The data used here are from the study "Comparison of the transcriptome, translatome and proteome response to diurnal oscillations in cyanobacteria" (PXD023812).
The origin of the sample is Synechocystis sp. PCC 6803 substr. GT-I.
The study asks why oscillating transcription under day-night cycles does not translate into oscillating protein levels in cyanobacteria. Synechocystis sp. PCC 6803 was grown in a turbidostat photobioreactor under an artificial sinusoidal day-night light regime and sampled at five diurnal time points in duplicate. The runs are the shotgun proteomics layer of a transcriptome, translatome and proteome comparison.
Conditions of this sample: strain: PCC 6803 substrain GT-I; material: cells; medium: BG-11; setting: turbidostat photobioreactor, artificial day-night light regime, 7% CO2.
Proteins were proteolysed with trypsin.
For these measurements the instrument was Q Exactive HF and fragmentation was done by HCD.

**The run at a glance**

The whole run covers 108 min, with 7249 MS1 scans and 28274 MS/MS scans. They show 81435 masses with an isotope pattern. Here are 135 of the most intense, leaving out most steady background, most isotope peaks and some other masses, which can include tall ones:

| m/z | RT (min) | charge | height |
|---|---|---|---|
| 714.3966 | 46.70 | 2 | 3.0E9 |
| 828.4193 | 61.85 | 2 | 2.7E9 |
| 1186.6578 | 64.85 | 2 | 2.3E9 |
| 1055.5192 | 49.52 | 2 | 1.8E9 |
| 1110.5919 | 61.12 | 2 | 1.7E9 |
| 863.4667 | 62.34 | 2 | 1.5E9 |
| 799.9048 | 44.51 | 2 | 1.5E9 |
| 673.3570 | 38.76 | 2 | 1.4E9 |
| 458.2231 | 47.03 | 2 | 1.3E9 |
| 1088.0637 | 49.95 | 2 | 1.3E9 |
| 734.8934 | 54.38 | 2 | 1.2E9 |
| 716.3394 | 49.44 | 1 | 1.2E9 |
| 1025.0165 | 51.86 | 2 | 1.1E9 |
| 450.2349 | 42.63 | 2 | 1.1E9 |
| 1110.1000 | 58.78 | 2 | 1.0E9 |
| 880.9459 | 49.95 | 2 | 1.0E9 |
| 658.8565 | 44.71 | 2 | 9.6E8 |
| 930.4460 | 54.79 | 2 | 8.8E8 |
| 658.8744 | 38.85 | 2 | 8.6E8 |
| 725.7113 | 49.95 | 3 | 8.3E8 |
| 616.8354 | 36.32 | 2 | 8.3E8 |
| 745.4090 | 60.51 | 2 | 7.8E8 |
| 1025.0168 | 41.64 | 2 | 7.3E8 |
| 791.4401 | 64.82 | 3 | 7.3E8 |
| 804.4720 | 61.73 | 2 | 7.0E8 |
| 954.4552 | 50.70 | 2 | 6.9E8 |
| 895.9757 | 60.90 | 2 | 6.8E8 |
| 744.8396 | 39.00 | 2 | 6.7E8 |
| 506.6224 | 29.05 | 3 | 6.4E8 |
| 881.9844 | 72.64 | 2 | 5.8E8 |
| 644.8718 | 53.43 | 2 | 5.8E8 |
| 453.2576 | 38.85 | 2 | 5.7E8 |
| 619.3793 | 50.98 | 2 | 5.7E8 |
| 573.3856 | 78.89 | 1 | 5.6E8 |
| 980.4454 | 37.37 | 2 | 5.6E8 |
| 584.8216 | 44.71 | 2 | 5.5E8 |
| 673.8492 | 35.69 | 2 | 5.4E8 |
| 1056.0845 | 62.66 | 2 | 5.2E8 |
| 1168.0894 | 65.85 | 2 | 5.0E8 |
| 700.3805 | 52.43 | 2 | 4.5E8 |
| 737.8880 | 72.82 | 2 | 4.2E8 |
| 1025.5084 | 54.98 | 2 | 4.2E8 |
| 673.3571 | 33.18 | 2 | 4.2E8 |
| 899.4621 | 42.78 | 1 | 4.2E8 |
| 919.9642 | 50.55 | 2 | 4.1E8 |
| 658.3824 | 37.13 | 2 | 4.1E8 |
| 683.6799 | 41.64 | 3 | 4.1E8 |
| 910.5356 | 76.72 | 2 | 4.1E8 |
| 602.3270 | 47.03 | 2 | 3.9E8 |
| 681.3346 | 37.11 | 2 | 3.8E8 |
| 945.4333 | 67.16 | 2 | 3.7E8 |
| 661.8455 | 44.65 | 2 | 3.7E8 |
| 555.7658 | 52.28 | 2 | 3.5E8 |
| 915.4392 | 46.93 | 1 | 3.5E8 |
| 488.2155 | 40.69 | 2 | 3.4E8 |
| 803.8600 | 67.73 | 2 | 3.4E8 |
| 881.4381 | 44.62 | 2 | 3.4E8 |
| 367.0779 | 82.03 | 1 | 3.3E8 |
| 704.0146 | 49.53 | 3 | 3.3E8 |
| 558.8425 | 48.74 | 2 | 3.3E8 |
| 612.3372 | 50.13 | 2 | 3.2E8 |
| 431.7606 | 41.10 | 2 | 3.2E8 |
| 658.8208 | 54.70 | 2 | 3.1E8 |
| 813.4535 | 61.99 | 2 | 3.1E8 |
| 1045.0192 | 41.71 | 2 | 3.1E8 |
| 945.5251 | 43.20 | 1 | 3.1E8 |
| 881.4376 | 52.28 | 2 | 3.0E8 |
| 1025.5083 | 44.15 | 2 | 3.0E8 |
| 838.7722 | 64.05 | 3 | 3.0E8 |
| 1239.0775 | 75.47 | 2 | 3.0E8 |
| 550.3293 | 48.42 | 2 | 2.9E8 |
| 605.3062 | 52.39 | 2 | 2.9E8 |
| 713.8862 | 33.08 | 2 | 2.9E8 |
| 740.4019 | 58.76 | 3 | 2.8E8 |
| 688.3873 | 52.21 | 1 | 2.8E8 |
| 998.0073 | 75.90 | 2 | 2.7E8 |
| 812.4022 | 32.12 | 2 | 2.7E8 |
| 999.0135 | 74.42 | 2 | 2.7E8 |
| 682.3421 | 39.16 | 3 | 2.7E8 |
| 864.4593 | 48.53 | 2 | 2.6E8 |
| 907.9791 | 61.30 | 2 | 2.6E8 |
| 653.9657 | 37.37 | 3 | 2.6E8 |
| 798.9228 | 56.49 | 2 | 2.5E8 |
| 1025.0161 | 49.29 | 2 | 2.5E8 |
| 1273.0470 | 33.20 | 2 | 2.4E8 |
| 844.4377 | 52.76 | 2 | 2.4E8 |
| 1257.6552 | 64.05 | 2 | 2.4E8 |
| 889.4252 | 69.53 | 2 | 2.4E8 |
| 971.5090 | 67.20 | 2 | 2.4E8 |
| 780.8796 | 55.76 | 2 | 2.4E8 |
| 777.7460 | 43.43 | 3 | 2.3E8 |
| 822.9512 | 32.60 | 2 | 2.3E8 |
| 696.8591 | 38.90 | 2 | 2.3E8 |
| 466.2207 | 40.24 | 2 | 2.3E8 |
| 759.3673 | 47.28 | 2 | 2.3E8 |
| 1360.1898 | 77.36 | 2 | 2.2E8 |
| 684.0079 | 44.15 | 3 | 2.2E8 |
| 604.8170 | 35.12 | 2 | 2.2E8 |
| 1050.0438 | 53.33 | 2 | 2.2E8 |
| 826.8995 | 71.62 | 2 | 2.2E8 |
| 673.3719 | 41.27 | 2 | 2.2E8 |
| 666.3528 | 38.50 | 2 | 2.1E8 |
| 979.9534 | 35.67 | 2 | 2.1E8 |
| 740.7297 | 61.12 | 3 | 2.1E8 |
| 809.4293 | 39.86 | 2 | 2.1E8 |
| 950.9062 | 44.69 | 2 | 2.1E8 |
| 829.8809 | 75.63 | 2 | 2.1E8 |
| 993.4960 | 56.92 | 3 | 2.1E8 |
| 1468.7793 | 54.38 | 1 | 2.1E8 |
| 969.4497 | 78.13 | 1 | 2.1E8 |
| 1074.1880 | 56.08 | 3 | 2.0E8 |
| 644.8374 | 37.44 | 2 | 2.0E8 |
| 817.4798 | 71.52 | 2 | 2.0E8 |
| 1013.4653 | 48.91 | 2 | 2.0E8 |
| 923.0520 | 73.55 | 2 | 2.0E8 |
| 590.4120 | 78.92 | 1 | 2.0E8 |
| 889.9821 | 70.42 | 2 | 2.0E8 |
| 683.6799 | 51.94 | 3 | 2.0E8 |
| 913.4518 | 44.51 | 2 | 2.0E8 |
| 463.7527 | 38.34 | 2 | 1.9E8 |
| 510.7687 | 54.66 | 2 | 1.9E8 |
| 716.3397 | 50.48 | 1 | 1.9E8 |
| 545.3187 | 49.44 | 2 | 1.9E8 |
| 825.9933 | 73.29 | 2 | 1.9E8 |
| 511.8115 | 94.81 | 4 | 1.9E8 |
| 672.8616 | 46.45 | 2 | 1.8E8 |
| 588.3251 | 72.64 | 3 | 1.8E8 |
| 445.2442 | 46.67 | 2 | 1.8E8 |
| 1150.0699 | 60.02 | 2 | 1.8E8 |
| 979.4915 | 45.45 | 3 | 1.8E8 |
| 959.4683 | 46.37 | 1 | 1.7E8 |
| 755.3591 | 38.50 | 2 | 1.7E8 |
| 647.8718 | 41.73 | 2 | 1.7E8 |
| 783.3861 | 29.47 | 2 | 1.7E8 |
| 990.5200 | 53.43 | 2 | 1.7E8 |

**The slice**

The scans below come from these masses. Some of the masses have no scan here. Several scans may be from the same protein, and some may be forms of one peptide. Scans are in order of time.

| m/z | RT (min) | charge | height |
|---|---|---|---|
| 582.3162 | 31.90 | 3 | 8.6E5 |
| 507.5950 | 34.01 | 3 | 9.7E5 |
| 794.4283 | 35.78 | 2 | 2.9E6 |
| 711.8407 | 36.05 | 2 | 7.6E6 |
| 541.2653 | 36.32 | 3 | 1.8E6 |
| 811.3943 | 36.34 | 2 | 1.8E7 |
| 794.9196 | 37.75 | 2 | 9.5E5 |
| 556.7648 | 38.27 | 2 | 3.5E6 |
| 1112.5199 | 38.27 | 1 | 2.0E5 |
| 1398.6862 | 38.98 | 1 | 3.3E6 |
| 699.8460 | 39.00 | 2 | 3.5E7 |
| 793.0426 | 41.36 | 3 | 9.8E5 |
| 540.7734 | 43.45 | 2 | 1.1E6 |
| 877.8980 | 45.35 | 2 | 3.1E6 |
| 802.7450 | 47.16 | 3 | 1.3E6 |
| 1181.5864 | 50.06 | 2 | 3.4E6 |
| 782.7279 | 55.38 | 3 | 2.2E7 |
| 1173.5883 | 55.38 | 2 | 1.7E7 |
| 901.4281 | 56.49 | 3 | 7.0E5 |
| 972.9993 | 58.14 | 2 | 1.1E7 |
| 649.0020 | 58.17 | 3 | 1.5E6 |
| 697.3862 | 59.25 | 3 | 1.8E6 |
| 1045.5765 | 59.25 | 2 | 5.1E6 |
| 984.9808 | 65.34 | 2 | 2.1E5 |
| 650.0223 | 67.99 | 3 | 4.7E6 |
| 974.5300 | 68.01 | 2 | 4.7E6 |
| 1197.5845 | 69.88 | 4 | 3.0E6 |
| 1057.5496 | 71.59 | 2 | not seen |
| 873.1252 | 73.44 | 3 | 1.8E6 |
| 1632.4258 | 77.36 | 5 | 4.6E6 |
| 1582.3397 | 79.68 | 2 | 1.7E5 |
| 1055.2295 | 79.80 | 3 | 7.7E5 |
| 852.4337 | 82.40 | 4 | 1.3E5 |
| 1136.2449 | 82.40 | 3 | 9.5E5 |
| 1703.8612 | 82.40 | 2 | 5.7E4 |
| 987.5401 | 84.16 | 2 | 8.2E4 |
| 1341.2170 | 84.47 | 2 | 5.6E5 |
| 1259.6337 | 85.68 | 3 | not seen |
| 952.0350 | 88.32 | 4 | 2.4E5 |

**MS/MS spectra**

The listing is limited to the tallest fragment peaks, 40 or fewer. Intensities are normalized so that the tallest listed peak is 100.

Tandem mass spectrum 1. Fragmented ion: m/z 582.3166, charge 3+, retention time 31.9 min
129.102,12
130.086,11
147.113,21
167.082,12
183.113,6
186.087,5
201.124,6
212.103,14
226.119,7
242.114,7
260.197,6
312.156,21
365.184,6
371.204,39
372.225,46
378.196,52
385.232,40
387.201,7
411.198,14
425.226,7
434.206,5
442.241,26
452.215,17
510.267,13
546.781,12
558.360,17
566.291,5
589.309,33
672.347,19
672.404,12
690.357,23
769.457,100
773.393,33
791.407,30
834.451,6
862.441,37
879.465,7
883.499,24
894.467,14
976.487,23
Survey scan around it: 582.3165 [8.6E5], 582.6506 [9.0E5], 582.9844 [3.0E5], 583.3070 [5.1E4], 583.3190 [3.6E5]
Proposed sequence: RVN(deam)AFTTANPNAQVIK (98%)
Ions assigned: y(1)-H2O = 129.102; y(1)-NH3 = 130.086; y(1) = 147.113; int(AN) = 186.087; int(NP) = 212.103; y(2) = 260.197; b(3) = 371.204; y(7) 2+ = 385.232; b(7)-H2O 2+ = 387.201; int(PNAQ) = 411.198; b(4) = 442.241; int(PNAQV) = 510.267; y(5) = 558.360; b(5) = 589.309; b(6)-H2O = 672.347; y(6) = 672.404; b(6) = 690.357; y(7) = 769.457; b(7)-H2O = 773.393; b(7) = 791.407; a(8) = 834.451; b(8) = 862.441; y(8) = 883.499; b(9) = 976.487

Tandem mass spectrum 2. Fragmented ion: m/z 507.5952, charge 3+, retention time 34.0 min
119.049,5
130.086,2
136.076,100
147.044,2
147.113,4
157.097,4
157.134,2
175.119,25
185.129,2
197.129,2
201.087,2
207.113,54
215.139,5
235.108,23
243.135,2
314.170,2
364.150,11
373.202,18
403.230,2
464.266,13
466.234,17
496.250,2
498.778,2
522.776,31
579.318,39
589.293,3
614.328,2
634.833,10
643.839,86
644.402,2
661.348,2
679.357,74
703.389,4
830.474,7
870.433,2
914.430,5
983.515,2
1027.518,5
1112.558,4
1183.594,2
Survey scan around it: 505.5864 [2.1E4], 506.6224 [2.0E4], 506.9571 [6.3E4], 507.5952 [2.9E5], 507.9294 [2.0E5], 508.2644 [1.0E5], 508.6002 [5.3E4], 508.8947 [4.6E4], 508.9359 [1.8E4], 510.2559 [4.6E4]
Proposed sequence: YAEILADRGELDR (99%)
Ions assigned: Imm-Y = 136.076; int(LA-CO) = 157.134; y(1) = 175.119; int(LA) = 185.129; int(AE) = 201.087; a(2) = 207.113; int(EI-CO) = 215.139; b(2) = 235.108; int(EI) = 243.135; int(AEI) = 314.170; b(3) = 364.150; y(6) 2+ = 373.202; y(3) = 403.230; y(8) 2+ = 466.234; y(9) 2+ = 522.776; y(10) 2+ = 579.318; y(5) = 589.293; y(11)-H2O 2+ = 634.833; y(11) 2+ = 643.839; y(12) 2+ = 679.357; y(8)-NH3 = 914.430; y(9)-NH3 = 1027.518

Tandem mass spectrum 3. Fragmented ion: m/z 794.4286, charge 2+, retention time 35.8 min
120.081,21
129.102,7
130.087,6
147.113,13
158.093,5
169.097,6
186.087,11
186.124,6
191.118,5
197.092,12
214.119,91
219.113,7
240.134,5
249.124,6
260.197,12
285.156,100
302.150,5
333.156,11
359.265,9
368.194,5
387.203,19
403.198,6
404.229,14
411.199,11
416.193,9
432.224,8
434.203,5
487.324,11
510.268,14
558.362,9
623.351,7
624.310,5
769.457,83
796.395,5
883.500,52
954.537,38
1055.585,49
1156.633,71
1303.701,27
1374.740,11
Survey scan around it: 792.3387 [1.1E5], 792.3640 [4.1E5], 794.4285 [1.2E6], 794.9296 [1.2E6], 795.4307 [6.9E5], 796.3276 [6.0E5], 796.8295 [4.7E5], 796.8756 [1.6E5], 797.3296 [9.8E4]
Against scan 1, this peptide measures about 157.09 Da lighter. The peaks in common include that scan's y(1), y(2), y(5), y(7) and y(8). Moved by the same mass: scan 1's b(3) to 214.119 (b(2) here), b(4) to 285.156 (b(3) here), b(5) to 432.224 (b(4) here).
Proposed sequence: VNAFTTANPNAQVIK (99%)
Ions assigned: Imm-F = 120.081; y(1)-H2O = 129.102; y(1)-NH3 = 130.087; y(1) = 147.113; int(NA-CO) = 158.093; int(NA) = 186.087; a(2) = 186.124; int(AF-CO) = 191.118; b(2)-NH3 = 197.092; b(2) = 214.119; int(AF) = 219.113; int(FT) = 249.124; y(2) = 260.197; b(3) = 285.156; int(NAF) = 333.156; y(3) = 359.265; a(4) = 404.229; int(PNAQ) = 411.199; b(4) = 432.224; int(NAFT) = 434.203; y(4) = 487.324; int(PNAQV) = 510.268; y(5) = 558.362; int(PNAQVI) = 623.351; y(7) = 769.457; y(8) = 883.500; y(9) = 954.537; y(10) = 1055.585; y(11) = 1156.633; y(12) = 1303.701; y(13) = 1374.740

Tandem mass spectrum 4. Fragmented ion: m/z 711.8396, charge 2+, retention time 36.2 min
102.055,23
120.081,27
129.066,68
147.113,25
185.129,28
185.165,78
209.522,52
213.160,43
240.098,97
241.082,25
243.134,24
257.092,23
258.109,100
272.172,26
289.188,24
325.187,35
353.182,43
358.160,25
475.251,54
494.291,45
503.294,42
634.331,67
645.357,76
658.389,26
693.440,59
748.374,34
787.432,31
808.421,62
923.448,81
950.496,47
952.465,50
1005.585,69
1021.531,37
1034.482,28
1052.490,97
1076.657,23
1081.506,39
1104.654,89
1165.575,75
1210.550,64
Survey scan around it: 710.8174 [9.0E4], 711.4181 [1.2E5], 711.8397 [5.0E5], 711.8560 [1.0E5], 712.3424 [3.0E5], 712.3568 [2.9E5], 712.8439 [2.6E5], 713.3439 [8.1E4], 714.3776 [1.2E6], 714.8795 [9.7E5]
Proposed sequence: EQIEDYGLGEAAK (99%)
Ions assigned: a(1) = 102.055; y(1) = 147.113; b(2)-H2O = 240.098; b(2)-NH3 = 241.082; int(IE) = 243.134; b(2) = 258.109; y(3) = 289.188; b(3)-H2O = 353.182; int(IED) = 358.160; y(5) = 475.251; y(7) = 645.357; y(8) = 808.421; y(9) = 923.448; y(10)-H2O = 1034.482; y(10) = 1052.490; y(11) = 1165.575

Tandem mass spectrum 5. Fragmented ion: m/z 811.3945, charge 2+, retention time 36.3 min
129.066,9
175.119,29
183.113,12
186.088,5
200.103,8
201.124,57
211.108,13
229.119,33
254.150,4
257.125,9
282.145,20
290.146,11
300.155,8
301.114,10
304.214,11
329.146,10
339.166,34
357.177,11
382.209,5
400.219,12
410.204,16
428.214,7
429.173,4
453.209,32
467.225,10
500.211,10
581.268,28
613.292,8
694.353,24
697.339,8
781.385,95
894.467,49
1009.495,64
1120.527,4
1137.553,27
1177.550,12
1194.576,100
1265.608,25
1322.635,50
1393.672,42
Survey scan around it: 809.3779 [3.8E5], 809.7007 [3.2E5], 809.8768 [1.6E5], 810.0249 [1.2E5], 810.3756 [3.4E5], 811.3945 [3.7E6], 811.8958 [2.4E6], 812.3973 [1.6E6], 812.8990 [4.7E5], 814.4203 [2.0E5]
Proposed sequence: EVAGAGQDISLQYDR (99%)
Ions assigned: int(AG) = 129.066; y(1) = 175.119; int(GQ) = 186.088; int(AGA) = 200.103; a(2) = 201.124; b(2)-H2O = 211.108; b(2) = 229.119; int(AGQ) = 257.125; b(3)-H2O = 282.145; y(2) = 290.146; b(3) = 300.155; int(GQD) = 301.114; b(4)-H2O = 339.166; b(4) = 357.177; a(5) = 400.219; b(5)-H2O = 410.204; b(5) = 428.214; y(3) = 453.209; b(6)-H2O = 467.225; y(4) = 581.268; b(7) = 613.292; y(5) = 694.353; y(13) 2+ = 697.339; y(6) = 781.385; y(7) = 894.467; y(8) = 1009.495; y(9)-NH3 = 1120.527; y(9) = 1137.553; y(10)-NH3 = 1177.550; y(10) = 1194.576; y(11) = 1265.608; y(12) = 1322.635; y(13) = 1393.672

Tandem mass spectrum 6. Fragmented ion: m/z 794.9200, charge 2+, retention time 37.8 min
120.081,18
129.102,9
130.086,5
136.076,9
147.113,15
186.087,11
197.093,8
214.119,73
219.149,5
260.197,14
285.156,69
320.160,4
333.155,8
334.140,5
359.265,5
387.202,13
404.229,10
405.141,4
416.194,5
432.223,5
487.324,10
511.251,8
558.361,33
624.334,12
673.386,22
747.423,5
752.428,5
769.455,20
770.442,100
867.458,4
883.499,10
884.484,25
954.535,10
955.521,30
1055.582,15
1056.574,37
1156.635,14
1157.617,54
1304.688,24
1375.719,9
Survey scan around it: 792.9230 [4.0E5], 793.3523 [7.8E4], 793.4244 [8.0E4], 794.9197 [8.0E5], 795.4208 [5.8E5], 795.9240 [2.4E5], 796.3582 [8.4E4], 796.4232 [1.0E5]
Against scan 3, the neutral mass is about 0.98 Da heavier. Recurring here: that scan's b(2), b(3), b(4), y(1), y(2), y(3), y(4) and y(5). Moved by the same mass: scan 3's y(7) to 770.442, y(8) to 884.484, y(9) to 955.521, y(10) to 1056.574, y(11) to 1157.617.
Proposed sequence: VNAFTTANPN(deam)AQVIK (98%)
Ions assigned: Imm-F = 120.081; y(1)-H2O = 129.102; y(1)-NH3 = 130.086; y(1) = 147.113; int(NA) = 186.087; b(2)-NH3 = 197.093; b(2) = 214.119; y(2) = 260.197; b(3) = 285.156; int(AFT) = 320.160; int(NAF) = 333.155; y(3) = 359.265; a(4) = 404.229; b(4) = 432.223; y(4) = 487.324; int(PN(deam)AQV) = 511.251; y(5) = 558.361; int(PN(deam)AQVI) = 624.334; y(6) = 673.386; y(7) = 770.442; y(8)-NH3 = 867.458; y(8) = 884.484; y(9) = 955.521; y(10) = 1056.574; y(11) = 1157.617; y(12) = 1304.688; y(13) = 1375.719

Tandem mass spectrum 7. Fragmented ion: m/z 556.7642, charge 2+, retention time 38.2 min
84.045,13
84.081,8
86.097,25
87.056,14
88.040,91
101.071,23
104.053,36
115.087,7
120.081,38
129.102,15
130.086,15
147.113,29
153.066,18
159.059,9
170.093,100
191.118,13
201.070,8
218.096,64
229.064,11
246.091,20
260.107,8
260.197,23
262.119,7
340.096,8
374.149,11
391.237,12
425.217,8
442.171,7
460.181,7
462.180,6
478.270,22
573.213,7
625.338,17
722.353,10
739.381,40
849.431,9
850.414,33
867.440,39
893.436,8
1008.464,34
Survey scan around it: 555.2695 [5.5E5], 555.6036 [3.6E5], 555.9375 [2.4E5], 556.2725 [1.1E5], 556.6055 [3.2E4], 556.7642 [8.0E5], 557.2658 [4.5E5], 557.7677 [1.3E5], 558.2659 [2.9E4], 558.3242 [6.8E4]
Proposed sequence: NMQNFSMLK (99%)
Ions assigned: Imm-Q-NH3 = 84.045; Imm-K-NH3 = 84.081; Imm-L/I = 86.097; a(1) = 87.056; Imm-Q = 101.071; Imm-M = 104.053; Imm-F = 120.081; y(1)-H2O = 129.102; y(1)-NH3 = 130.086; y(1) = 147.113; a(2) = 218.096; b(2)-NH3 = 229.064; b(2) = 246.091; int(MQ) = 260.107; y(2) = 260.197; int(NF) = 262.119; b(3) = 374.149; y(3) = 391.237; y(7)-H2O 2+ = 425.217; y(4) = 478.270; y(5) = 625.338; y(6)-NH3 = 722.353; y(6) = 739.381; y(7)-H2O = 849.431; y(7)-NH3 = 850.414; y(7) = 867.440

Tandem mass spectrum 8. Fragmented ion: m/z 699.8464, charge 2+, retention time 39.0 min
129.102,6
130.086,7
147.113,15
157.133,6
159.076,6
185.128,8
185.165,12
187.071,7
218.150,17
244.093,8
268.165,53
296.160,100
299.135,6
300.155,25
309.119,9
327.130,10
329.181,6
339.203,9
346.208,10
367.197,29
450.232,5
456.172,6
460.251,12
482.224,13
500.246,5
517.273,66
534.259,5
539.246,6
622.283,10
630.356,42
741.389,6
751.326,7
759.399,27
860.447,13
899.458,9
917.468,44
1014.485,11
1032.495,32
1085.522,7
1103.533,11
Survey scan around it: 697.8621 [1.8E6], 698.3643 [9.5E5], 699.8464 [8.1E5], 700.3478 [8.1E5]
Proposed sequence: (pyro)-QAIADGTELGNQAK (99%)
Ions assigned: y(1)-H2O = 129.102; y(1)-NH3 = 130.086; y(1) = 147.113; int(AI-CO) = 157.133; int(GT) = 159.076; int(AI) = 185.128; int(AD) = 187.071; y(2) = 218.150; int(ADG) = 244.093; a(3) = 268.165; b(3) = 296.160; int(IAD) = 300.155; y(3)-NH3 = 329.181; a(4) = 339.203; y(3) = 346.208; b(4) = 367.197; y(9)-H2O 2+ = 450.232; y(4) = 460.251; b(5) = 482.224; y(5)-NH3 = 500.246; y(5) = 517.273; b(6) = 539.246; b(7)-H2O = 622.283; y(6) = 630.356; y(7)-H2O = 741.389; b(8)-H2O = 751.326; y(7) = 759.399; y(8) = 860.447; y(9)-H2O = 899.458; y(9) = 917.468; y(10)-H2O = 1014.485; y(10) = 1032.495; y(11)-H2O = 1085.522; y(11) = 1103.533

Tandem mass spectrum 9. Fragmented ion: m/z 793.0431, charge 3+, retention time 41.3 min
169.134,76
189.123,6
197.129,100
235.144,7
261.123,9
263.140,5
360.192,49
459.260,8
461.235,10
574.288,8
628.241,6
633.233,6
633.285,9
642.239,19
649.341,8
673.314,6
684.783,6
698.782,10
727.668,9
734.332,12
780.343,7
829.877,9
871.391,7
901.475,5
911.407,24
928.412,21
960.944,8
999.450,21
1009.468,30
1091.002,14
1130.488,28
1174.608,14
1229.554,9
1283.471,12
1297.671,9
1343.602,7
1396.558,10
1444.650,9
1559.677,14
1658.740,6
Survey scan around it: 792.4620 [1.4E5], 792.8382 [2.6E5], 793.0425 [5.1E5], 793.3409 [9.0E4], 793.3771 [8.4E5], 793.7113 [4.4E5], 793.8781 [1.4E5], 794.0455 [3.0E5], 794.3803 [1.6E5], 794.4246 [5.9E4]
Proposed sequence: PVYPVYVDTNVMAGHTGDANEK (99%)
Ions assigned: a(2) = 169.134; b(2) = 197.129; int(VY-CO) = 235.144; int(YP) = 261.123; int(VY) = 263.140; b(3) = 360.192; int(VYPV) = 459.260; y(4) = 461.235; int(PVYVD) = 574.288; y(6) = 633.285; y(19) 3+ = 673.314; y(20) 3+ = 727.668; y(7) = 734.332; y(15) 2+ = 780.343; y(16) 2+ = 829.877; y(8) = 871.391; y(17) 2+ = 911.407; y(9) = 928.412; y(18) 2+ = 960.944; y(10) = 999.450; y(19) 2+ = 1009.468; y(20) 2+ = 1091.002; y(11) = 1130.488; y(12) = 1229.554; y(13) = 1343.602; y(14) = 1444.650; y(15) = 1559.677; y(16) = 1658.740

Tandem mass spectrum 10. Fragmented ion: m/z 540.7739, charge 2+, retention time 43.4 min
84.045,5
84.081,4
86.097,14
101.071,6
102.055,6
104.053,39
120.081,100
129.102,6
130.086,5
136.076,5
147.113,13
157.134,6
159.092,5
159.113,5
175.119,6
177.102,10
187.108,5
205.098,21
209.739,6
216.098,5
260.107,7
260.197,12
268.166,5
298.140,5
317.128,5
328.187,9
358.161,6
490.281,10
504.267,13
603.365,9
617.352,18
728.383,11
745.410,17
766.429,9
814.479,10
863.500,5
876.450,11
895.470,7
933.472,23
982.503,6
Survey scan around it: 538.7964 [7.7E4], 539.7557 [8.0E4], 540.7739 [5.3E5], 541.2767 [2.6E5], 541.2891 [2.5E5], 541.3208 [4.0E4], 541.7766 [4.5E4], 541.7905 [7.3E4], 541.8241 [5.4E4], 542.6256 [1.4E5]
Proposed sequence: FGMQIDELK (99%)
Ions assigned: Imm-E-H2O = 84.045; Imm-K-NH3 = 84.081; Imm-L/I = 86.097; Imm-Q = 101.071; Imm-E = 102.055; Imm-M = 104.053; Imm-F = 120.081; y(1)-H2O = 129.102; y(1)-NH3 = 130.086; y(1) = 147.113; a(2) = 177.102; b(2) = 205.098; int(MQ) = 260.107; y(2) = 260.197; int(GMQ) = 317.128; int(IDE) = 358.161; y(4) = 504.267; y(5) = 617.352; y(6)-NH3 = 728.383; y(6) = 745.410; y(7) = 876.450; y(8) = 933.472

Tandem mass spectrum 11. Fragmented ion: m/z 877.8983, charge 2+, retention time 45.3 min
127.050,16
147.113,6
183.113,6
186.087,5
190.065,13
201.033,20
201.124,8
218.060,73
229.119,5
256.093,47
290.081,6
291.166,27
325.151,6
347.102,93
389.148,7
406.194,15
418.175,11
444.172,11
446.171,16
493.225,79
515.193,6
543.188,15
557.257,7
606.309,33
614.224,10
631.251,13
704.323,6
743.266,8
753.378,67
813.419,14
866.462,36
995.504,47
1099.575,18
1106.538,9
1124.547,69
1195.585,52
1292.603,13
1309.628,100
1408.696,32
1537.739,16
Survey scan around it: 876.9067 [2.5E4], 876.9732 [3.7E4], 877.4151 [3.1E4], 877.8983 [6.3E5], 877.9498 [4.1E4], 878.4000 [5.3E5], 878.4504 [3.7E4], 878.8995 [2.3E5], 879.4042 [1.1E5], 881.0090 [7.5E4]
Proposed sequence: GC(cam)EVNAEEIFISDGSK (99%)
Ions assigned: y(1) = 147.113; int(IS-H2O) = 183.113; int(NA) = 186.087; a(2) = 190.065; int(IS) = 201.124; b(2) = 218.060; int(EV) = 229.119; int(C(cam)E) = 290.081; y(3) = 291.166; b(3) = 347.102; int(C(cam)EV) = 389.148; y(4) = 406.194; a(4) = 418.175; int(NAEE) = 444.172; b(4) = 446.171; y(5) = 493.225; b(5)-NH3 = 543.188; y(6) = 606.309; b(6)-NH3 = 614.224; b(6) = 631.251; b(7)-NH3 = 743.266; y(7) = 753.378; y(8) = 866.462; y(9) = 995.504; y(10)-H2O = 1106.538; y(10) = 1124.547; y(11) = 1195.585; y(12)-NH3 = 1292.603; y(12) = 1309.628; y(13) = 1408.696; y(14) = 1537.739

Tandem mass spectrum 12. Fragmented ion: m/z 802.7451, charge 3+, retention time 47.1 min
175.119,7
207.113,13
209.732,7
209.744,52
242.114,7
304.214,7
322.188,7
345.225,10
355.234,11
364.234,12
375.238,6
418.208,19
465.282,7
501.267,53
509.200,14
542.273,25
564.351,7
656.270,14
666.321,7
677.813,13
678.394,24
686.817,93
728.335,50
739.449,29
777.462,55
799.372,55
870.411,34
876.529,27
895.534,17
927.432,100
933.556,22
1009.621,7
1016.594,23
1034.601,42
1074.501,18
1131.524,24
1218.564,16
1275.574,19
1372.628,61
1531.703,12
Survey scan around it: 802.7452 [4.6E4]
Proposed sequence: LLHTVNVVGTPGSGFGAAGEGYFR (99%)
Ions assigned: y(1) = 175.119; int(PGS) = 242.114; y(2) = 322.188; b(3) = 364.234; b(4) = 465.282; y(4) = 542.273; b(5) = 564.351; y(14)-H2O 2+ = 677.813; b(6) = 678.394; y(14) 2+ = 686.817; y(6) = 728.335; b(7) = 777.462; y(7) = 799.372; y(8) = 870.411; b(8) = 876.529; y(9) = 927.432; b(9) = 933.556; b(10)-H2O = 1016.594; b(10) = 1034.601; y(10) = 1074.501; y(11) = 1131.524; y(12) = 1218.564; y(13) = 1275.574; y(14) = 1372.628

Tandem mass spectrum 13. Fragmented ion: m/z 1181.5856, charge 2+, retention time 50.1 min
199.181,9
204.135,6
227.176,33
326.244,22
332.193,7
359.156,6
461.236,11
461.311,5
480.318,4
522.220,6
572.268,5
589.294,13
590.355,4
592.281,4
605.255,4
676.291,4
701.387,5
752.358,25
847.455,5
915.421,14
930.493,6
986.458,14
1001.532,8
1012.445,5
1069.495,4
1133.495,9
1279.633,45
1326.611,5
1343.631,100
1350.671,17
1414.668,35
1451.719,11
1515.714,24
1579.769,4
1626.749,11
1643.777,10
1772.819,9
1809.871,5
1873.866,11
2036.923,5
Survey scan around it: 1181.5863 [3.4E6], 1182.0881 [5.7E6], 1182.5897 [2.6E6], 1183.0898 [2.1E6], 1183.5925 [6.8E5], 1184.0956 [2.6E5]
Proposed sequence: LLVYTEQTAPLM(ox)AYYQEQGK (99%)
Ions assigned: a(2) = 199.181; y(2) = 204.135; b(2) = 227.176; b(3) = 326.244; y(3) = 332.193; int(TEQ) = 359.156; y(4) = 461.236; int(YTEQ) = 522.220; y(5)-NH3 = 572.268; y(5) = 589.294; b(5) = 590.355; int(PLM(ox)AY) = 592.281; b(6)-H2O = 701.387; y(6) = 752.358; b(7) = 847.455; y(7) = 915.421; b(8)-H2O = 930.493; y(8) = 986.458; b(9)-H2O = 1001.532; y(9)-CH4SO = 1069.495; y(9) = 1133.495; y(11)-CH4SO = 1279.633; y(11)-NH3 = 1326.611; y(11) = 1343.631; y(12)-CH4SO = 1350.671; y(12) = 1414.668; y(13)-CH4SO = 1451.719; y(13) = 1515.714; y(14)-CH4SO = 1579.769; y(14)-NH3 = 1626.749; y(14) = 1643.777; y(15) = 1772.819; y(16)-CH4SO = 1809.871; y(16) = 1873.866; y(17) = 2036.923

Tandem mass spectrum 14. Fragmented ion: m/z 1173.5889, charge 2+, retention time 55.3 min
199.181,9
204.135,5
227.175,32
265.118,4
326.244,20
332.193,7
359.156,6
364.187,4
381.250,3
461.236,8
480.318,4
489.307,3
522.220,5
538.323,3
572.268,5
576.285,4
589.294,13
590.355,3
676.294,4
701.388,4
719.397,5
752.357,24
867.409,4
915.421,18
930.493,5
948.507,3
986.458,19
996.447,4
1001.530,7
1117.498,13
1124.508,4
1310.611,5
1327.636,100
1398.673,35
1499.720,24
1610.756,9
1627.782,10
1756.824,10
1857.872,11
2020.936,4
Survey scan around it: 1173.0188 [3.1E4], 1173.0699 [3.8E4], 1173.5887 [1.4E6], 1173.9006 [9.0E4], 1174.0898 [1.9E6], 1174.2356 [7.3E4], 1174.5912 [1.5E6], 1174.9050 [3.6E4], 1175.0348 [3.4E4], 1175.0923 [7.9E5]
Relative to scan 13, the neutral mass is about 15.99 Da lighter. Recurring here: scan 13's b(5), y(2), y(3), y(4), y(5), y(6), y(7) and y(8). Shifted by that mass: that scan's y(9) to 1117.498, y(11) to 1327.636, y(12) to 1398.673, y(13) to 1499.720, y(14) to 1627.782.
Proposed sequence: LLVYTEQTAPLMAYYQEQGK (99%)
Ions assigned: a(2) = 199.181; y(2) = 204.135; b(2) = 227.175; int(YT) = 265.118; b(3) = 326.244; y(3) = 332.193; int(TEQ) = 359.156; int(VYT) = 364.187; y(4) = 461.236; b(4) = 489.307; int(YTEQ) = 522.220; y(5)-NH3 = 572.268; int(PLMAY) = 576.285; y(5) = 589.294; b(5) = 590.355; b(6)-H2O = 701.388; b(6) = 719.397; y(6) = 752.357; y(7) = 915.421; b(8)-H2O = 930.493; b(8) = 948.507; y(8) = 986.458; b(9)-H2O = 1001.530; y(9) = 1117.498; y(11)-NH3 = 1310.611; y(11) = 1327.636; y(12) = 1398.673; y(13) = 1499.720; y(14)-NH3 = 1610.756; y(14) = 1627.782; y(15) = 1756.824; y(16) = 1857.872; y(17) = 2020.936

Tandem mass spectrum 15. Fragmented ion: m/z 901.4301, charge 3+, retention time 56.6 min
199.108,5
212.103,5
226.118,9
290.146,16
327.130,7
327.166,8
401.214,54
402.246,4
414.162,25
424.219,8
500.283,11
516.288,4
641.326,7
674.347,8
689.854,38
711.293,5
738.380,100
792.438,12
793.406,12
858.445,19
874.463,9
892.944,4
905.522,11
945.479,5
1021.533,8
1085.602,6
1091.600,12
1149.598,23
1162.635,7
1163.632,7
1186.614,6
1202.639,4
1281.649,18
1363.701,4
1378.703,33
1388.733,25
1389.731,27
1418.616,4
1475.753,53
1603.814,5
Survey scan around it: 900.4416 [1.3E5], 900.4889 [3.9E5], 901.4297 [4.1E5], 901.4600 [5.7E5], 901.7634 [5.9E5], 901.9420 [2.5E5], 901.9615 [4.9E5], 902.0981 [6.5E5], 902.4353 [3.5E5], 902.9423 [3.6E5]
Proposed sequence: IESLAQNALAC(cam)LDEDNSPNFVPER (60%)
Ions assigned: y(3) = 401.214; int(DNSP) = 414.162; y(4) = 500.283; b(7)-H2O = 738.380; y(7) = 858.445; y(8) = 945.479; y(12) = 1418.616

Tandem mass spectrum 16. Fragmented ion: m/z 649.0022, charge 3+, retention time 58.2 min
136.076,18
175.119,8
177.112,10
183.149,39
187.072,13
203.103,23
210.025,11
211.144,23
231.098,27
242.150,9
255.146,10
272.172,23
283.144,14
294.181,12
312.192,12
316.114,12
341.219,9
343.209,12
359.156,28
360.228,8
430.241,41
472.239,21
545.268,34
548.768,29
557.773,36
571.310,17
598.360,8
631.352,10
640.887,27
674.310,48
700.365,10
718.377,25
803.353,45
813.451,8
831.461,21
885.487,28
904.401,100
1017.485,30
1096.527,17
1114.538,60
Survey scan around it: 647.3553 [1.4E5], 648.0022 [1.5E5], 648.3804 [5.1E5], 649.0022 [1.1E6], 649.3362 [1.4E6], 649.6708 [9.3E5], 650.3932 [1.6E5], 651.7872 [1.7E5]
Proposed sequence: TEQLVFLPLTEEDSAPR (99%)
Ions assigned: y(1) = 175.119; int(LP-CO) = 183.149; a(2) = 203.103; int(LP) = 211.144; b(2) = 231.098; int(QL) = 242.150; y(2)-NH3 = 255.146; y(2) = 272.172; int(PLT-H2O) = 294.181; int(PLT) = 312.192; int(QLV) = 341.219; y(3) = 343.209; b(3) = 359.156; int(LVF) = 360.228; y(4) = 430.241; b(4) = 472.239; y(5) = 545.268; y(10)-H2O 2+ = 548.768; y(10) 2+ = 557.773; b(5) = 571.310; y(6) = 674.310; b(6)-H2O = 700.365; b(6) = 718.377; y(7) = 803.353; b(7)-H2O = 813.451; b(7) = 831.461; y(8) = 904.401; y(9) = 1017.485; y(10)-H2O = 1096.527; y(10) = 1114.538

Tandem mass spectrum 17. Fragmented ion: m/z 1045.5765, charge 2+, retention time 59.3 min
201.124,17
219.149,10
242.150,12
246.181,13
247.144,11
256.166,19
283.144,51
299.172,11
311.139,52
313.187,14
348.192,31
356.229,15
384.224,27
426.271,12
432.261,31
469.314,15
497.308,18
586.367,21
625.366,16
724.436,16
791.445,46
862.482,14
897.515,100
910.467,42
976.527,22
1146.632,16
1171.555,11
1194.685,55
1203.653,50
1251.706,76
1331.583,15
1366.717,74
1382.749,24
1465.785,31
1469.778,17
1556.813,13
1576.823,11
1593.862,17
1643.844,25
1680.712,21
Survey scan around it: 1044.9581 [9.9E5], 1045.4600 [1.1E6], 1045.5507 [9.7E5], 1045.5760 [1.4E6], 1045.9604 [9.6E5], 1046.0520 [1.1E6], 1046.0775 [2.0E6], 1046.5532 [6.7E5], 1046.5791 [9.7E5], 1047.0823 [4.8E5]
Proposed sequence: LAAAGLQVYGGINAPYVWVK (99%)
Ions assigned: int(AGL) = 242.150; y(2) = 246.181; b(3) = 256.166; int(GLQ) = 299.172; int(AAGL) = 313.187; a(5) = 356.229; b(5) = 384.224; y(3) = 432.261; a(6) = 469.314; b(6) = 497.308; b(7) = 625.366; b(8) = 724.436; y(6) = 791.445; y(7) = 862.482; y(8) = 976.527; y(10) = 1146.632; y(11) = 1203.653; y(12) = 1366.717; y(13) = 1465.785; y(14)-NH3 = 1576.823
Further peaks fit a co-eluting peptide: TVFVSSSMGPSIPVDINALR, charge 2, m/z 1045.55; its peaks: b(2) = 201.124; b(3) = 348.192; y(5) = 586.367; y(8) = 897.515; y(11) = 1194.685; y(12) = 1251.706; y(13) = 1382.749; y(14) = 1469.778; y(15) = 1556.813; y(16) = 1643.844

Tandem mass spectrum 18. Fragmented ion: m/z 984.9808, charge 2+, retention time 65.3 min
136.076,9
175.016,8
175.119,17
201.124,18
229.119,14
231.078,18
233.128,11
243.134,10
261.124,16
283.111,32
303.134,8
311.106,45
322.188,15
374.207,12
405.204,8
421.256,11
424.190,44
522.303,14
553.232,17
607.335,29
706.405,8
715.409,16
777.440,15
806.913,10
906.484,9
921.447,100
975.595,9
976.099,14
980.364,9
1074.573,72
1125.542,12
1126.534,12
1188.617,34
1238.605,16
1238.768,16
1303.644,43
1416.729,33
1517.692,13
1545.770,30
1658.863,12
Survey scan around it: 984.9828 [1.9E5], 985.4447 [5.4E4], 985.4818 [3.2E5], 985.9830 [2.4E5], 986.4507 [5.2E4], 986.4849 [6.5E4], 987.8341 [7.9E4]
Proposed sequence: M(ox)YLELDNPAEAVWVFR (99%)
Ions assigned: Imm-Y = 136.076; y(1) = 175.119; int(LD-CO) = 201.124; int(LD) = 229.119; int(LE) = 243.134; a(2) = 283.111; b(2) = 311.106; y(2) = 322.188; y(3) = 421.256; b(3) = 424.190; b(4) = 553.232; y(4) = 607.335; y(5) = 706.405; y(6) = 777.440; y(7) = 906.484; y(9) = 1074.573; y(10) = 1188.617; y(11) = 1303.644; y(12) = 1416.729; y(13) = 1545.770; y(14) = 1658.863

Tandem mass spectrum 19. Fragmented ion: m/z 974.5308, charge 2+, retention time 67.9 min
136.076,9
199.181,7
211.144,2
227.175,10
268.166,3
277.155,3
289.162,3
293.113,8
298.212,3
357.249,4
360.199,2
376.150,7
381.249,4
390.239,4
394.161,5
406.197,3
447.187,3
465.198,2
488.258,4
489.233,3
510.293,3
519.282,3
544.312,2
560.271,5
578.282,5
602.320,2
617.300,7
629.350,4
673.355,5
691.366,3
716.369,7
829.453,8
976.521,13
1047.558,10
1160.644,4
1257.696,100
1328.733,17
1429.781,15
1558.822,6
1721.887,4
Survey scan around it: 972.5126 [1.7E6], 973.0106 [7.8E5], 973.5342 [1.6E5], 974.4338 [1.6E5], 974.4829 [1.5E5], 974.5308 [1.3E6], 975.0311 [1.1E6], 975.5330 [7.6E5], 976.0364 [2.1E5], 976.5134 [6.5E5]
Proposed sequence: LLYETAPLAFLVEQAGGR (99%)
Ions assigned: Imm-Y = 136.076; a(2) = 199.181; int(PL) = 211.144; b(2) = 227.175; int(LY) = 277.155; y(3) = 289.162; int(YE) = 293.113; y(4) = 360.199; int(YET-H2O) = 376.150; b(3) = 390.239; int(YET) = 394.161; int(LYE) = 406.197; int(YETA) = 465.198; y(5) = 488.258; b(4) = 519.282; b(5)-H2O = 602.320; y(6) = 617.300; y(12) 2+ = 629.350; b(6)-H2O = 673.355; b(6) = 691.366; y(7) = 716.369; y(8) = 829.453; y(9) = 976.521; y(10) = 1047.558; y(11) = 1160.644; y(12) = 1257.696; y(13) = 1328.733; y(14) = 1429.781; y(15) = 1558.822; y(16) = 1721.887

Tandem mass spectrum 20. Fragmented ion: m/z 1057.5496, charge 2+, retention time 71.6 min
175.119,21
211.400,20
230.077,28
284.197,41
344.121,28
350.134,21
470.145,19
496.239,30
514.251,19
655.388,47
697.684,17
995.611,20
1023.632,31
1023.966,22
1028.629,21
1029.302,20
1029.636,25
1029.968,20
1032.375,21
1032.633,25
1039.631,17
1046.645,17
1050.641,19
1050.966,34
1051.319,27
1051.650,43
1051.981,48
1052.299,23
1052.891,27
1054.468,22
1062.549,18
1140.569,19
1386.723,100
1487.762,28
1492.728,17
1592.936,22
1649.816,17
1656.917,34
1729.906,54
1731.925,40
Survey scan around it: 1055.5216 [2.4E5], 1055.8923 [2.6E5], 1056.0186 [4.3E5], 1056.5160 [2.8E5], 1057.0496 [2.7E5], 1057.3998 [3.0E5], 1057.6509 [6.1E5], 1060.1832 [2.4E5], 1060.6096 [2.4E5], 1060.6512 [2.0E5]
Proposed sequence: (+26)-ASISELTPQVWEIMQTVR (30%)
Ions assigned: y(1) = 175.119; b(5)-H2O = 496.239; b(5) = 514.251; y(8) = 1062.549; y(11) = 1386.723; y(12) = 1487.762; y(14) = 1729.906

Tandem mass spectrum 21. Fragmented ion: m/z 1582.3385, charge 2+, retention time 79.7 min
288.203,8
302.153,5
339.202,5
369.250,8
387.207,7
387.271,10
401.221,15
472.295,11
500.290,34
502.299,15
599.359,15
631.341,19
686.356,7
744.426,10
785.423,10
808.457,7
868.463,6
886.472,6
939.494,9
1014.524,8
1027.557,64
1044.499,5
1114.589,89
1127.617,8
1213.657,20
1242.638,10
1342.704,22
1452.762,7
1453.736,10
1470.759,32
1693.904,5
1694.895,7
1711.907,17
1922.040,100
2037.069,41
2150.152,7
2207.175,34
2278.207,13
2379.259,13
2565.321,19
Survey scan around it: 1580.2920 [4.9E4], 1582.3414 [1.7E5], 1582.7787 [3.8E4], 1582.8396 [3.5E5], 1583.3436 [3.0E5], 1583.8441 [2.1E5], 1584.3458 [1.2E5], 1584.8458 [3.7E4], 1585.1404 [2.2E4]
Proposed sequence: VVMGLVGETAGLDPLQIQEVSPWIEDVLR (99%)
Ions assigned: y(2) = 288.203; int(MGL) = 302.153; int(PLQ) = 339.202; b(4) = 387.207; y(3) = 387.271; int(VMGL) = 401.221; a(5) = 472.295; b(5) = 500.290; y(4) = 502.299; b(6) = 599.359; y(5) = 631.341; y(6) = 744.426; b(8) = 785.423; b(9)-H2O = 868.463; b(9) = 886.472; b(10)-H2O = 939.494; b(11) = 1014.524; y(8) = 1027.557; y(9) = 1114.589; b(12) = 1127.617; y(10) = 1213.657; b(13) = 1242.638; y(11) = 1342.704; y(12)-NH3 = 1453.736; y(12) = 1470.759; y(14) = 1711.907; y(16) = 1922.040; y(17) = 2037.069; y(18) = 2150.152; y(19) = 2207.175; y(20) = 2278.207; y(21) = 2379.259; y(23) = 2565.321

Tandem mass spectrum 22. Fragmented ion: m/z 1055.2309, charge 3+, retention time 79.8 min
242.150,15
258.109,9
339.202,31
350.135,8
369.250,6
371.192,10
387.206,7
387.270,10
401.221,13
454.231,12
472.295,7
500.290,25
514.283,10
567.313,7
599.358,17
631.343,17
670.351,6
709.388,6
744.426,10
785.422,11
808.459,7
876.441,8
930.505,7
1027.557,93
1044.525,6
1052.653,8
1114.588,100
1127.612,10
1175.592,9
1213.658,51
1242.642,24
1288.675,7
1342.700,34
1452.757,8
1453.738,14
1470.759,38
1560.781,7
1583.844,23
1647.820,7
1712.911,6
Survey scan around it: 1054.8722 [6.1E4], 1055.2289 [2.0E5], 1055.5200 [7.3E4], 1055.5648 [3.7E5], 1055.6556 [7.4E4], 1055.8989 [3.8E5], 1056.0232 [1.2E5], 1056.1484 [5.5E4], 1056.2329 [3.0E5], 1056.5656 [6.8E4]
Same neutral mass as scan 21, at another charge and at about the same time. Shared peaks include scan 21's y(3), y(5), y(6), y(8), y(9), y(10), y(11) and y(12).
Proposed sequence: VVMGLVGETAGLDPLQIQEVSPWIEDVLR (99%)
Ions assigned: int(LQ) = 242.150; int(QE) = 258.109; int(PLQ) = 339.202; int(IQE) = 371.192; b(4) = 387.206; y(3) = 387.270; int(VMGL) = 401.221; int(DPLQ) = 454.231; a(5) = 472.295; b(5) = 500.290; y(8) 2+ = 514.283; b(6) = 599.358; y(5) = 631.343; int(PLQIQE) = 709.388; y(6) = 744.426; b(8) = 785.422; y(7) = 930.505; y(8) = 1027.557; y(9) = 1114.588; b(12) = 1127.612; y(10) = 1213.658; b(13) = 1242.642; y(11) = 1342.700; y(12)-NH3 = 1453.738; y(12) = 1470.759; y(13) = 1583.844

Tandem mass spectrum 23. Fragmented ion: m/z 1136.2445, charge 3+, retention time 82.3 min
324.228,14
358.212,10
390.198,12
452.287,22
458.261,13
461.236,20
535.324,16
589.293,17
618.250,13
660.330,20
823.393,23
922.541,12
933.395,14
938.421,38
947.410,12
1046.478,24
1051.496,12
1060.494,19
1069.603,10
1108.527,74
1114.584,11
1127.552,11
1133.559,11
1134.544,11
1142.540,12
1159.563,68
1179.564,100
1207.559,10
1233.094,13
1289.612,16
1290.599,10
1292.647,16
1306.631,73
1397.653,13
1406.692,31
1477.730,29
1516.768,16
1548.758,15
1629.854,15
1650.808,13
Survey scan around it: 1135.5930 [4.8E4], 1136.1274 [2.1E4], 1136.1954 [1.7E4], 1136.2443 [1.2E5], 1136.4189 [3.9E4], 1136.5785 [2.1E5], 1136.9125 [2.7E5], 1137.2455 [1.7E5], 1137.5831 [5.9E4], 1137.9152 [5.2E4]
Proposed sequence: VPNNYETDLIFPIIQTAANIAGIDYAQANEK (99%)
Ions assigned: int(PII) = 324.228; int(IFP) = 358.212; y(3) = 390.198; int(PIIQ) = 452.287; y(4) = 461.236; y(5) = 589.293; int(PNNYE) = 618.250; y(6) = 660.330; y(7) = 823.393; b(8) = 933.395; y(8) = 938.421; b(9) = 1046.478; y(9) = 1051.496; y(10) = 1108.527; b(10)-NH3 = 1142.540; b(10) = 1159.563; y(11) = 1179.564; b(11)-NH3 = 1289.612; y(12) = 1292.647; b(11) = 1306.631; y(13) = 1406.692; y(14) = 1477.730; b(13) = 1516.768; y(15) = 1548.758; b(14) = 1629.854

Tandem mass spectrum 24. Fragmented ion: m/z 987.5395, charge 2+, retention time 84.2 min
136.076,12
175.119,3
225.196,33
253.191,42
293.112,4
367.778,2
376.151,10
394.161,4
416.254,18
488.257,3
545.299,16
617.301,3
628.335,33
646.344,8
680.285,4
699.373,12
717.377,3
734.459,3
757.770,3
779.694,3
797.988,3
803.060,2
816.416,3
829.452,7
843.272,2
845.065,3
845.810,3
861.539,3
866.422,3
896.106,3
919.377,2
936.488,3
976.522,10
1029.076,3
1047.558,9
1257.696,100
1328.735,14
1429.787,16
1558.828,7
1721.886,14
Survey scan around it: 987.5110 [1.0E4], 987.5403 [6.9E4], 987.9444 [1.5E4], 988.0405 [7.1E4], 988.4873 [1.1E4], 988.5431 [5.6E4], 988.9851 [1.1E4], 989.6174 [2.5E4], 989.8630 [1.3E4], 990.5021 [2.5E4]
Against scan 19, the neutral mass is about 26.02 Da heavier. The peaks in common include that scan's y(8), y(9), y(10), y(12), y(13), y(14), y(15) and y(16). Shifted by that mass: that scan's b(2) to 253.191, b(3) to 416.254, b(4) to 545.299, b(6) to 717.377.
Proposed sequence: (+26)-LLYETAPLAFLVEQAGGR (85%)
Ions assigned: Imm-Y = 136.076; y(1) = 175.119; a(2) = 225.196; b(2) = 253.191; int(YE) = 293.112; int(YET-H2O) = 376.151; int(YET) = 394.161; b(3) = 416.254; y(5) = 488.257; b(4) = 545.299; y(6) = 617.301; b(5)-H2O = 628.335; b(5) = 646.344; b(6)-H2O = 699.373; b(6) = 717.377; y(8) = 829.452; y(9) = 976.522; y(10) = 1047.558; y(12) = 1257.696; y(13) = 1328.735; y(14) = 1429.787; y(15) = 1558.828; y(16) = 1721.886

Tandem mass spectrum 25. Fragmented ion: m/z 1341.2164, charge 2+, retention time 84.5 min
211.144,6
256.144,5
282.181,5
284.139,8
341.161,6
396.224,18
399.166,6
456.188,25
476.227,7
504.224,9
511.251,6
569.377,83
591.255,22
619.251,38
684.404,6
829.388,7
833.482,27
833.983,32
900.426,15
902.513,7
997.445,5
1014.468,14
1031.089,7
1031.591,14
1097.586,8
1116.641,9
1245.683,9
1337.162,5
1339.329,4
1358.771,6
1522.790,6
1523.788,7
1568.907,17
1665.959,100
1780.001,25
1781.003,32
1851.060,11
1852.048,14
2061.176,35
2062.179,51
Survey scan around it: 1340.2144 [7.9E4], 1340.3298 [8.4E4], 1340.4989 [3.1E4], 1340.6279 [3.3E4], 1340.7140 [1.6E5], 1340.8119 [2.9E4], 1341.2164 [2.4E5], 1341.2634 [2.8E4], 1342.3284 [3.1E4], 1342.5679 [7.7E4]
Proposed sequence: DPWGYPLANPPLLETLAFDPILAR picked at isotope +2 (99%)
Ions assigned: int(PL) = 211.144; int(PW-CO) = 256.144; int(PLA) = 282.181; int(PW) = 284.139; int(PWG) = 341.161; int(PLAN) = 396.224; b(3) = 399.166; b(4) = 456.188; int(PWGY) = 504.224; y(5) = 569.377; a(5) = 591.255; b(5) = 619.251; y(6) = 684.404; b(7) = 829.388; y(15) 2+ = 833.482; y(15) 2+ M+1 = 833.983; b(8) = 900.426; y(8) = 902.513; b(9)-NH3 = 997.445; b(9) = 1014.468; y(19) 2+ = 1031.089; y(19) 2+ M+1 = 1031.591; y(10) = 1116.641; y(11) = 1245.683; y(12) = 1358.771; y(14) = 1568.907; y(15) = 1665.959; y(16) = 1780.001; y(16) M+1 = 1781.003; y(19) = 2061.176; y(19) M+1 = 2062.179

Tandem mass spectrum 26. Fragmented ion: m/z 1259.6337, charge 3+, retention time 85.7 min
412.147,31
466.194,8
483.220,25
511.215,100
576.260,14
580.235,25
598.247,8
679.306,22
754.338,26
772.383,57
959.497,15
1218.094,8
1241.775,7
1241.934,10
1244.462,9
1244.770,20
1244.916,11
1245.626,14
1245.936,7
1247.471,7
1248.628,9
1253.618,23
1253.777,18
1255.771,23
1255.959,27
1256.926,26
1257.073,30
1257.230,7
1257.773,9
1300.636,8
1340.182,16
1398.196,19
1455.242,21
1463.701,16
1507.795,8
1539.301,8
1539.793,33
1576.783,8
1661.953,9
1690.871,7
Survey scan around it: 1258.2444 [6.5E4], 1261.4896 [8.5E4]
Proposed sequence: Q(deam)GENVSVGLLDYPVLMAADILLYDADKVPVGEDQK picked at isotope +1 (35%); alternatively QGEN(deam)VSVGLLDYPVLMAADILLYDADKVPVGEDQK picked at isotope +1 (15%)
Ions assigned, taking the likeliest candidate: b(4)-H2O = 412.147; b(5)-H2O = 511.215; y(5) = 576.260; b(6)-H2O = 598.247; b(8)-H2O = 754.338; y(7) = 772.383; y(17) 2+ = 959.497; parent-NH3 3+ = 1253.618; y(12) = 1300.636; y(13) = 1463.701; y(14) = 1576.783

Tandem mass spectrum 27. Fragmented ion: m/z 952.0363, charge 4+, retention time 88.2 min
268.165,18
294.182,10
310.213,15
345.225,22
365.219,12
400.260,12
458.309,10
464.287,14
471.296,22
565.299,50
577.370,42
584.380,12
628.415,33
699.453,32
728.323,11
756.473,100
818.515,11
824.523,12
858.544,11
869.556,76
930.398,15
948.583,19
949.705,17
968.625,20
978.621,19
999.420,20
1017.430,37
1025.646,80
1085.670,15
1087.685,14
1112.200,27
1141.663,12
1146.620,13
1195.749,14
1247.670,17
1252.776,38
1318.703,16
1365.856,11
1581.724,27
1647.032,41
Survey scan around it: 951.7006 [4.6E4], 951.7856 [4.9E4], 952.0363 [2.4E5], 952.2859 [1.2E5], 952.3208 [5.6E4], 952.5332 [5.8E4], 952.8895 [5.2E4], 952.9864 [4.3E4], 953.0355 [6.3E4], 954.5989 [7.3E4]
Proposed sequence: no confident match

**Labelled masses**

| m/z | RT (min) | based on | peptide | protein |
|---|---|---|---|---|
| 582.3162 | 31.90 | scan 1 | RVN(deam)AFTTANPNAQVIK | dapL |
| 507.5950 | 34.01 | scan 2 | YAEILADRGELDR | trpS |
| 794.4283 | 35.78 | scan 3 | VNAFTTANPNAQVIK | dapL |
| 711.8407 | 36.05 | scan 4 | EQIEDYGLGEAAK | valS |
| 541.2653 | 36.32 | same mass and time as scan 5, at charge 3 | EVAGAGQDISLQYDR | valS |
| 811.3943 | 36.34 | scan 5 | EVAGAGQDISLQYDR | valS |
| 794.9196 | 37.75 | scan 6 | VNAFTTANPN(deam)AQVIK | dapL |
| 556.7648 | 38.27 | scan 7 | NMQNFSMLK | ccmA |
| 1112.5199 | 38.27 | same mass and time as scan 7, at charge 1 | NMQNFSMLK | ccmA |
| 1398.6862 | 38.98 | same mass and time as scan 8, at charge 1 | (pyro)-QAIADGTELGNQAK | adk1 |
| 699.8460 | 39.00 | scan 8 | (pyro)-QAIADGTELGNQAK | adk1 |
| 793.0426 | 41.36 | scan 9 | PVYPVYVDTNVMAGHTGDANEK | dapL |
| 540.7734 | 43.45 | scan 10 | FGMQIDELK | glgX |
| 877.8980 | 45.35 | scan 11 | GC(cam)EVNAEEIFISDGSK | dapL |
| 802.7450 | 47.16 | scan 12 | LLHTVNVVGTPGSGFGAAGEGYFR | dapL |
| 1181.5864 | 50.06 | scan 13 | LLVYTEQTAPLM(ox)AYYQEQGK | adk1 |
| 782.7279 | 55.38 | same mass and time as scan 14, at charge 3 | LLVYTEQTAPLMAYYQEQGK | adk1 |
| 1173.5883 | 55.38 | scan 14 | LLVYTEQTAPLMAYYQEQGK | adk1 |
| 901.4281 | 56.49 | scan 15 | IESLAQNALAC(cam)LDEDNSPNFVPER (uncertain) | valS, if the peptide is right |
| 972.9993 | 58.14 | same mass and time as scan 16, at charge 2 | TEQLVFLPLTEEDSAPR | Slr0841 protein (Q55426) |
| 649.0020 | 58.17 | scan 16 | TEQLVFLPLTEEDSAPR | Slr0841 protein (Q55426) |
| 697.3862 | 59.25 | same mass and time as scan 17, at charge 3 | LAAAGLQVYGGINAPYVWVK | dapL |
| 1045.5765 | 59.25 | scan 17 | LAAAGLQVYGGINAPYVWVK | dapL |
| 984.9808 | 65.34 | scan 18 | M(ox)YLELDNPAEAVWVFR | Slr2048 protein (P73091) |
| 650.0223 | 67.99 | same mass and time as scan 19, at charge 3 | LLYETAPLAFLVEQAGGR | fbp |
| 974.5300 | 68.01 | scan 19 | LLYETAPLAFLVEQAGGR | fbp |
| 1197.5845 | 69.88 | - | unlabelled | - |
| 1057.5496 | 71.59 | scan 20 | (+26)-ASISELTPQVWEIMQTVR (only a guess) | Sll1830 protein (P73120), if the peptide is right |
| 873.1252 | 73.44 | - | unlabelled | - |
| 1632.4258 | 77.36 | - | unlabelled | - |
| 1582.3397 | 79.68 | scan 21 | VVMGLVGETAGLDPLQIQEVSPWIEDVLR | ccmA |
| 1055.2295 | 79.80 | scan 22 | VVMGLVGETAGLDPLQIQEVSPWIEDVLR | ccmA |
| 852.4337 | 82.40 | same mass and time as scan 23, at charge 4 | VPNNYETDLIFPIIQTAANIAGIDYAQANEK | alaS |
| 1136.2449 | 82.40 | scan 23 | VPNNYETDLIFPIIQTAANIAGIDYAQANEK | alaS |
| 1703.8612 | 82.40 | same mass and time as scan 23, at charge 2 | VPNNYETDLIFPIIQTAANIAGIDYAQANEK | alaS |
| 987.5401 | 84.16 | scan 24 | (+26)-LLYETAPLAFLVEQAGGR | fbp |
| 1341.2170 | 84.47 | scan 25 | DPWGYPLANPPLLETLAFDPILAR picked at isotope +2 | glgX |
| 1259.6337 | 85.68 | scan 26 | Q(deam)GENVSVGLLDYPVLMAADILLYDADKVPVGEDQK picked at isotope +1 (only a guess) | trpS, if the peptide is right |
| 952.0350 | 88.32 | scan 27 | unlabelled | - |

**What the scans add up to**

- Scans 1, 3, 6, 9, 11, 12 and 17: 6 peptides of LL-diaminopimelate aminotransferase (dapL, Q55828). These scans cover residues 23-38, 94-109, 130-151, 332-351 and 365-388 of its 412 residues.
- Scans 4 and 5: 2 peptides of Valine--tRNA ligase (valS, Q55522). These scans cover residues 569-583 and 648-660 of its 910 residues. Scan 15 may belong here too.
- Scans 7, 21 and 22: 2 peptides of Carboxysome formation protein (ccmA, P72864). These scans cover residues 37-65 and 194-202 of its 351 residues.
- Scans 8, 13 and 14: 2 peptides of Adenylate kinase 1 (adk1, P73302). These scans cover residues 41-54 and 145-164 of its 187 residues.
- Scans 10 and 25: 2 peptides of Glycogen operon protein GlgX (glgX, P73608). These scans cover residues 252-260 and 359-382 of its 707 residues.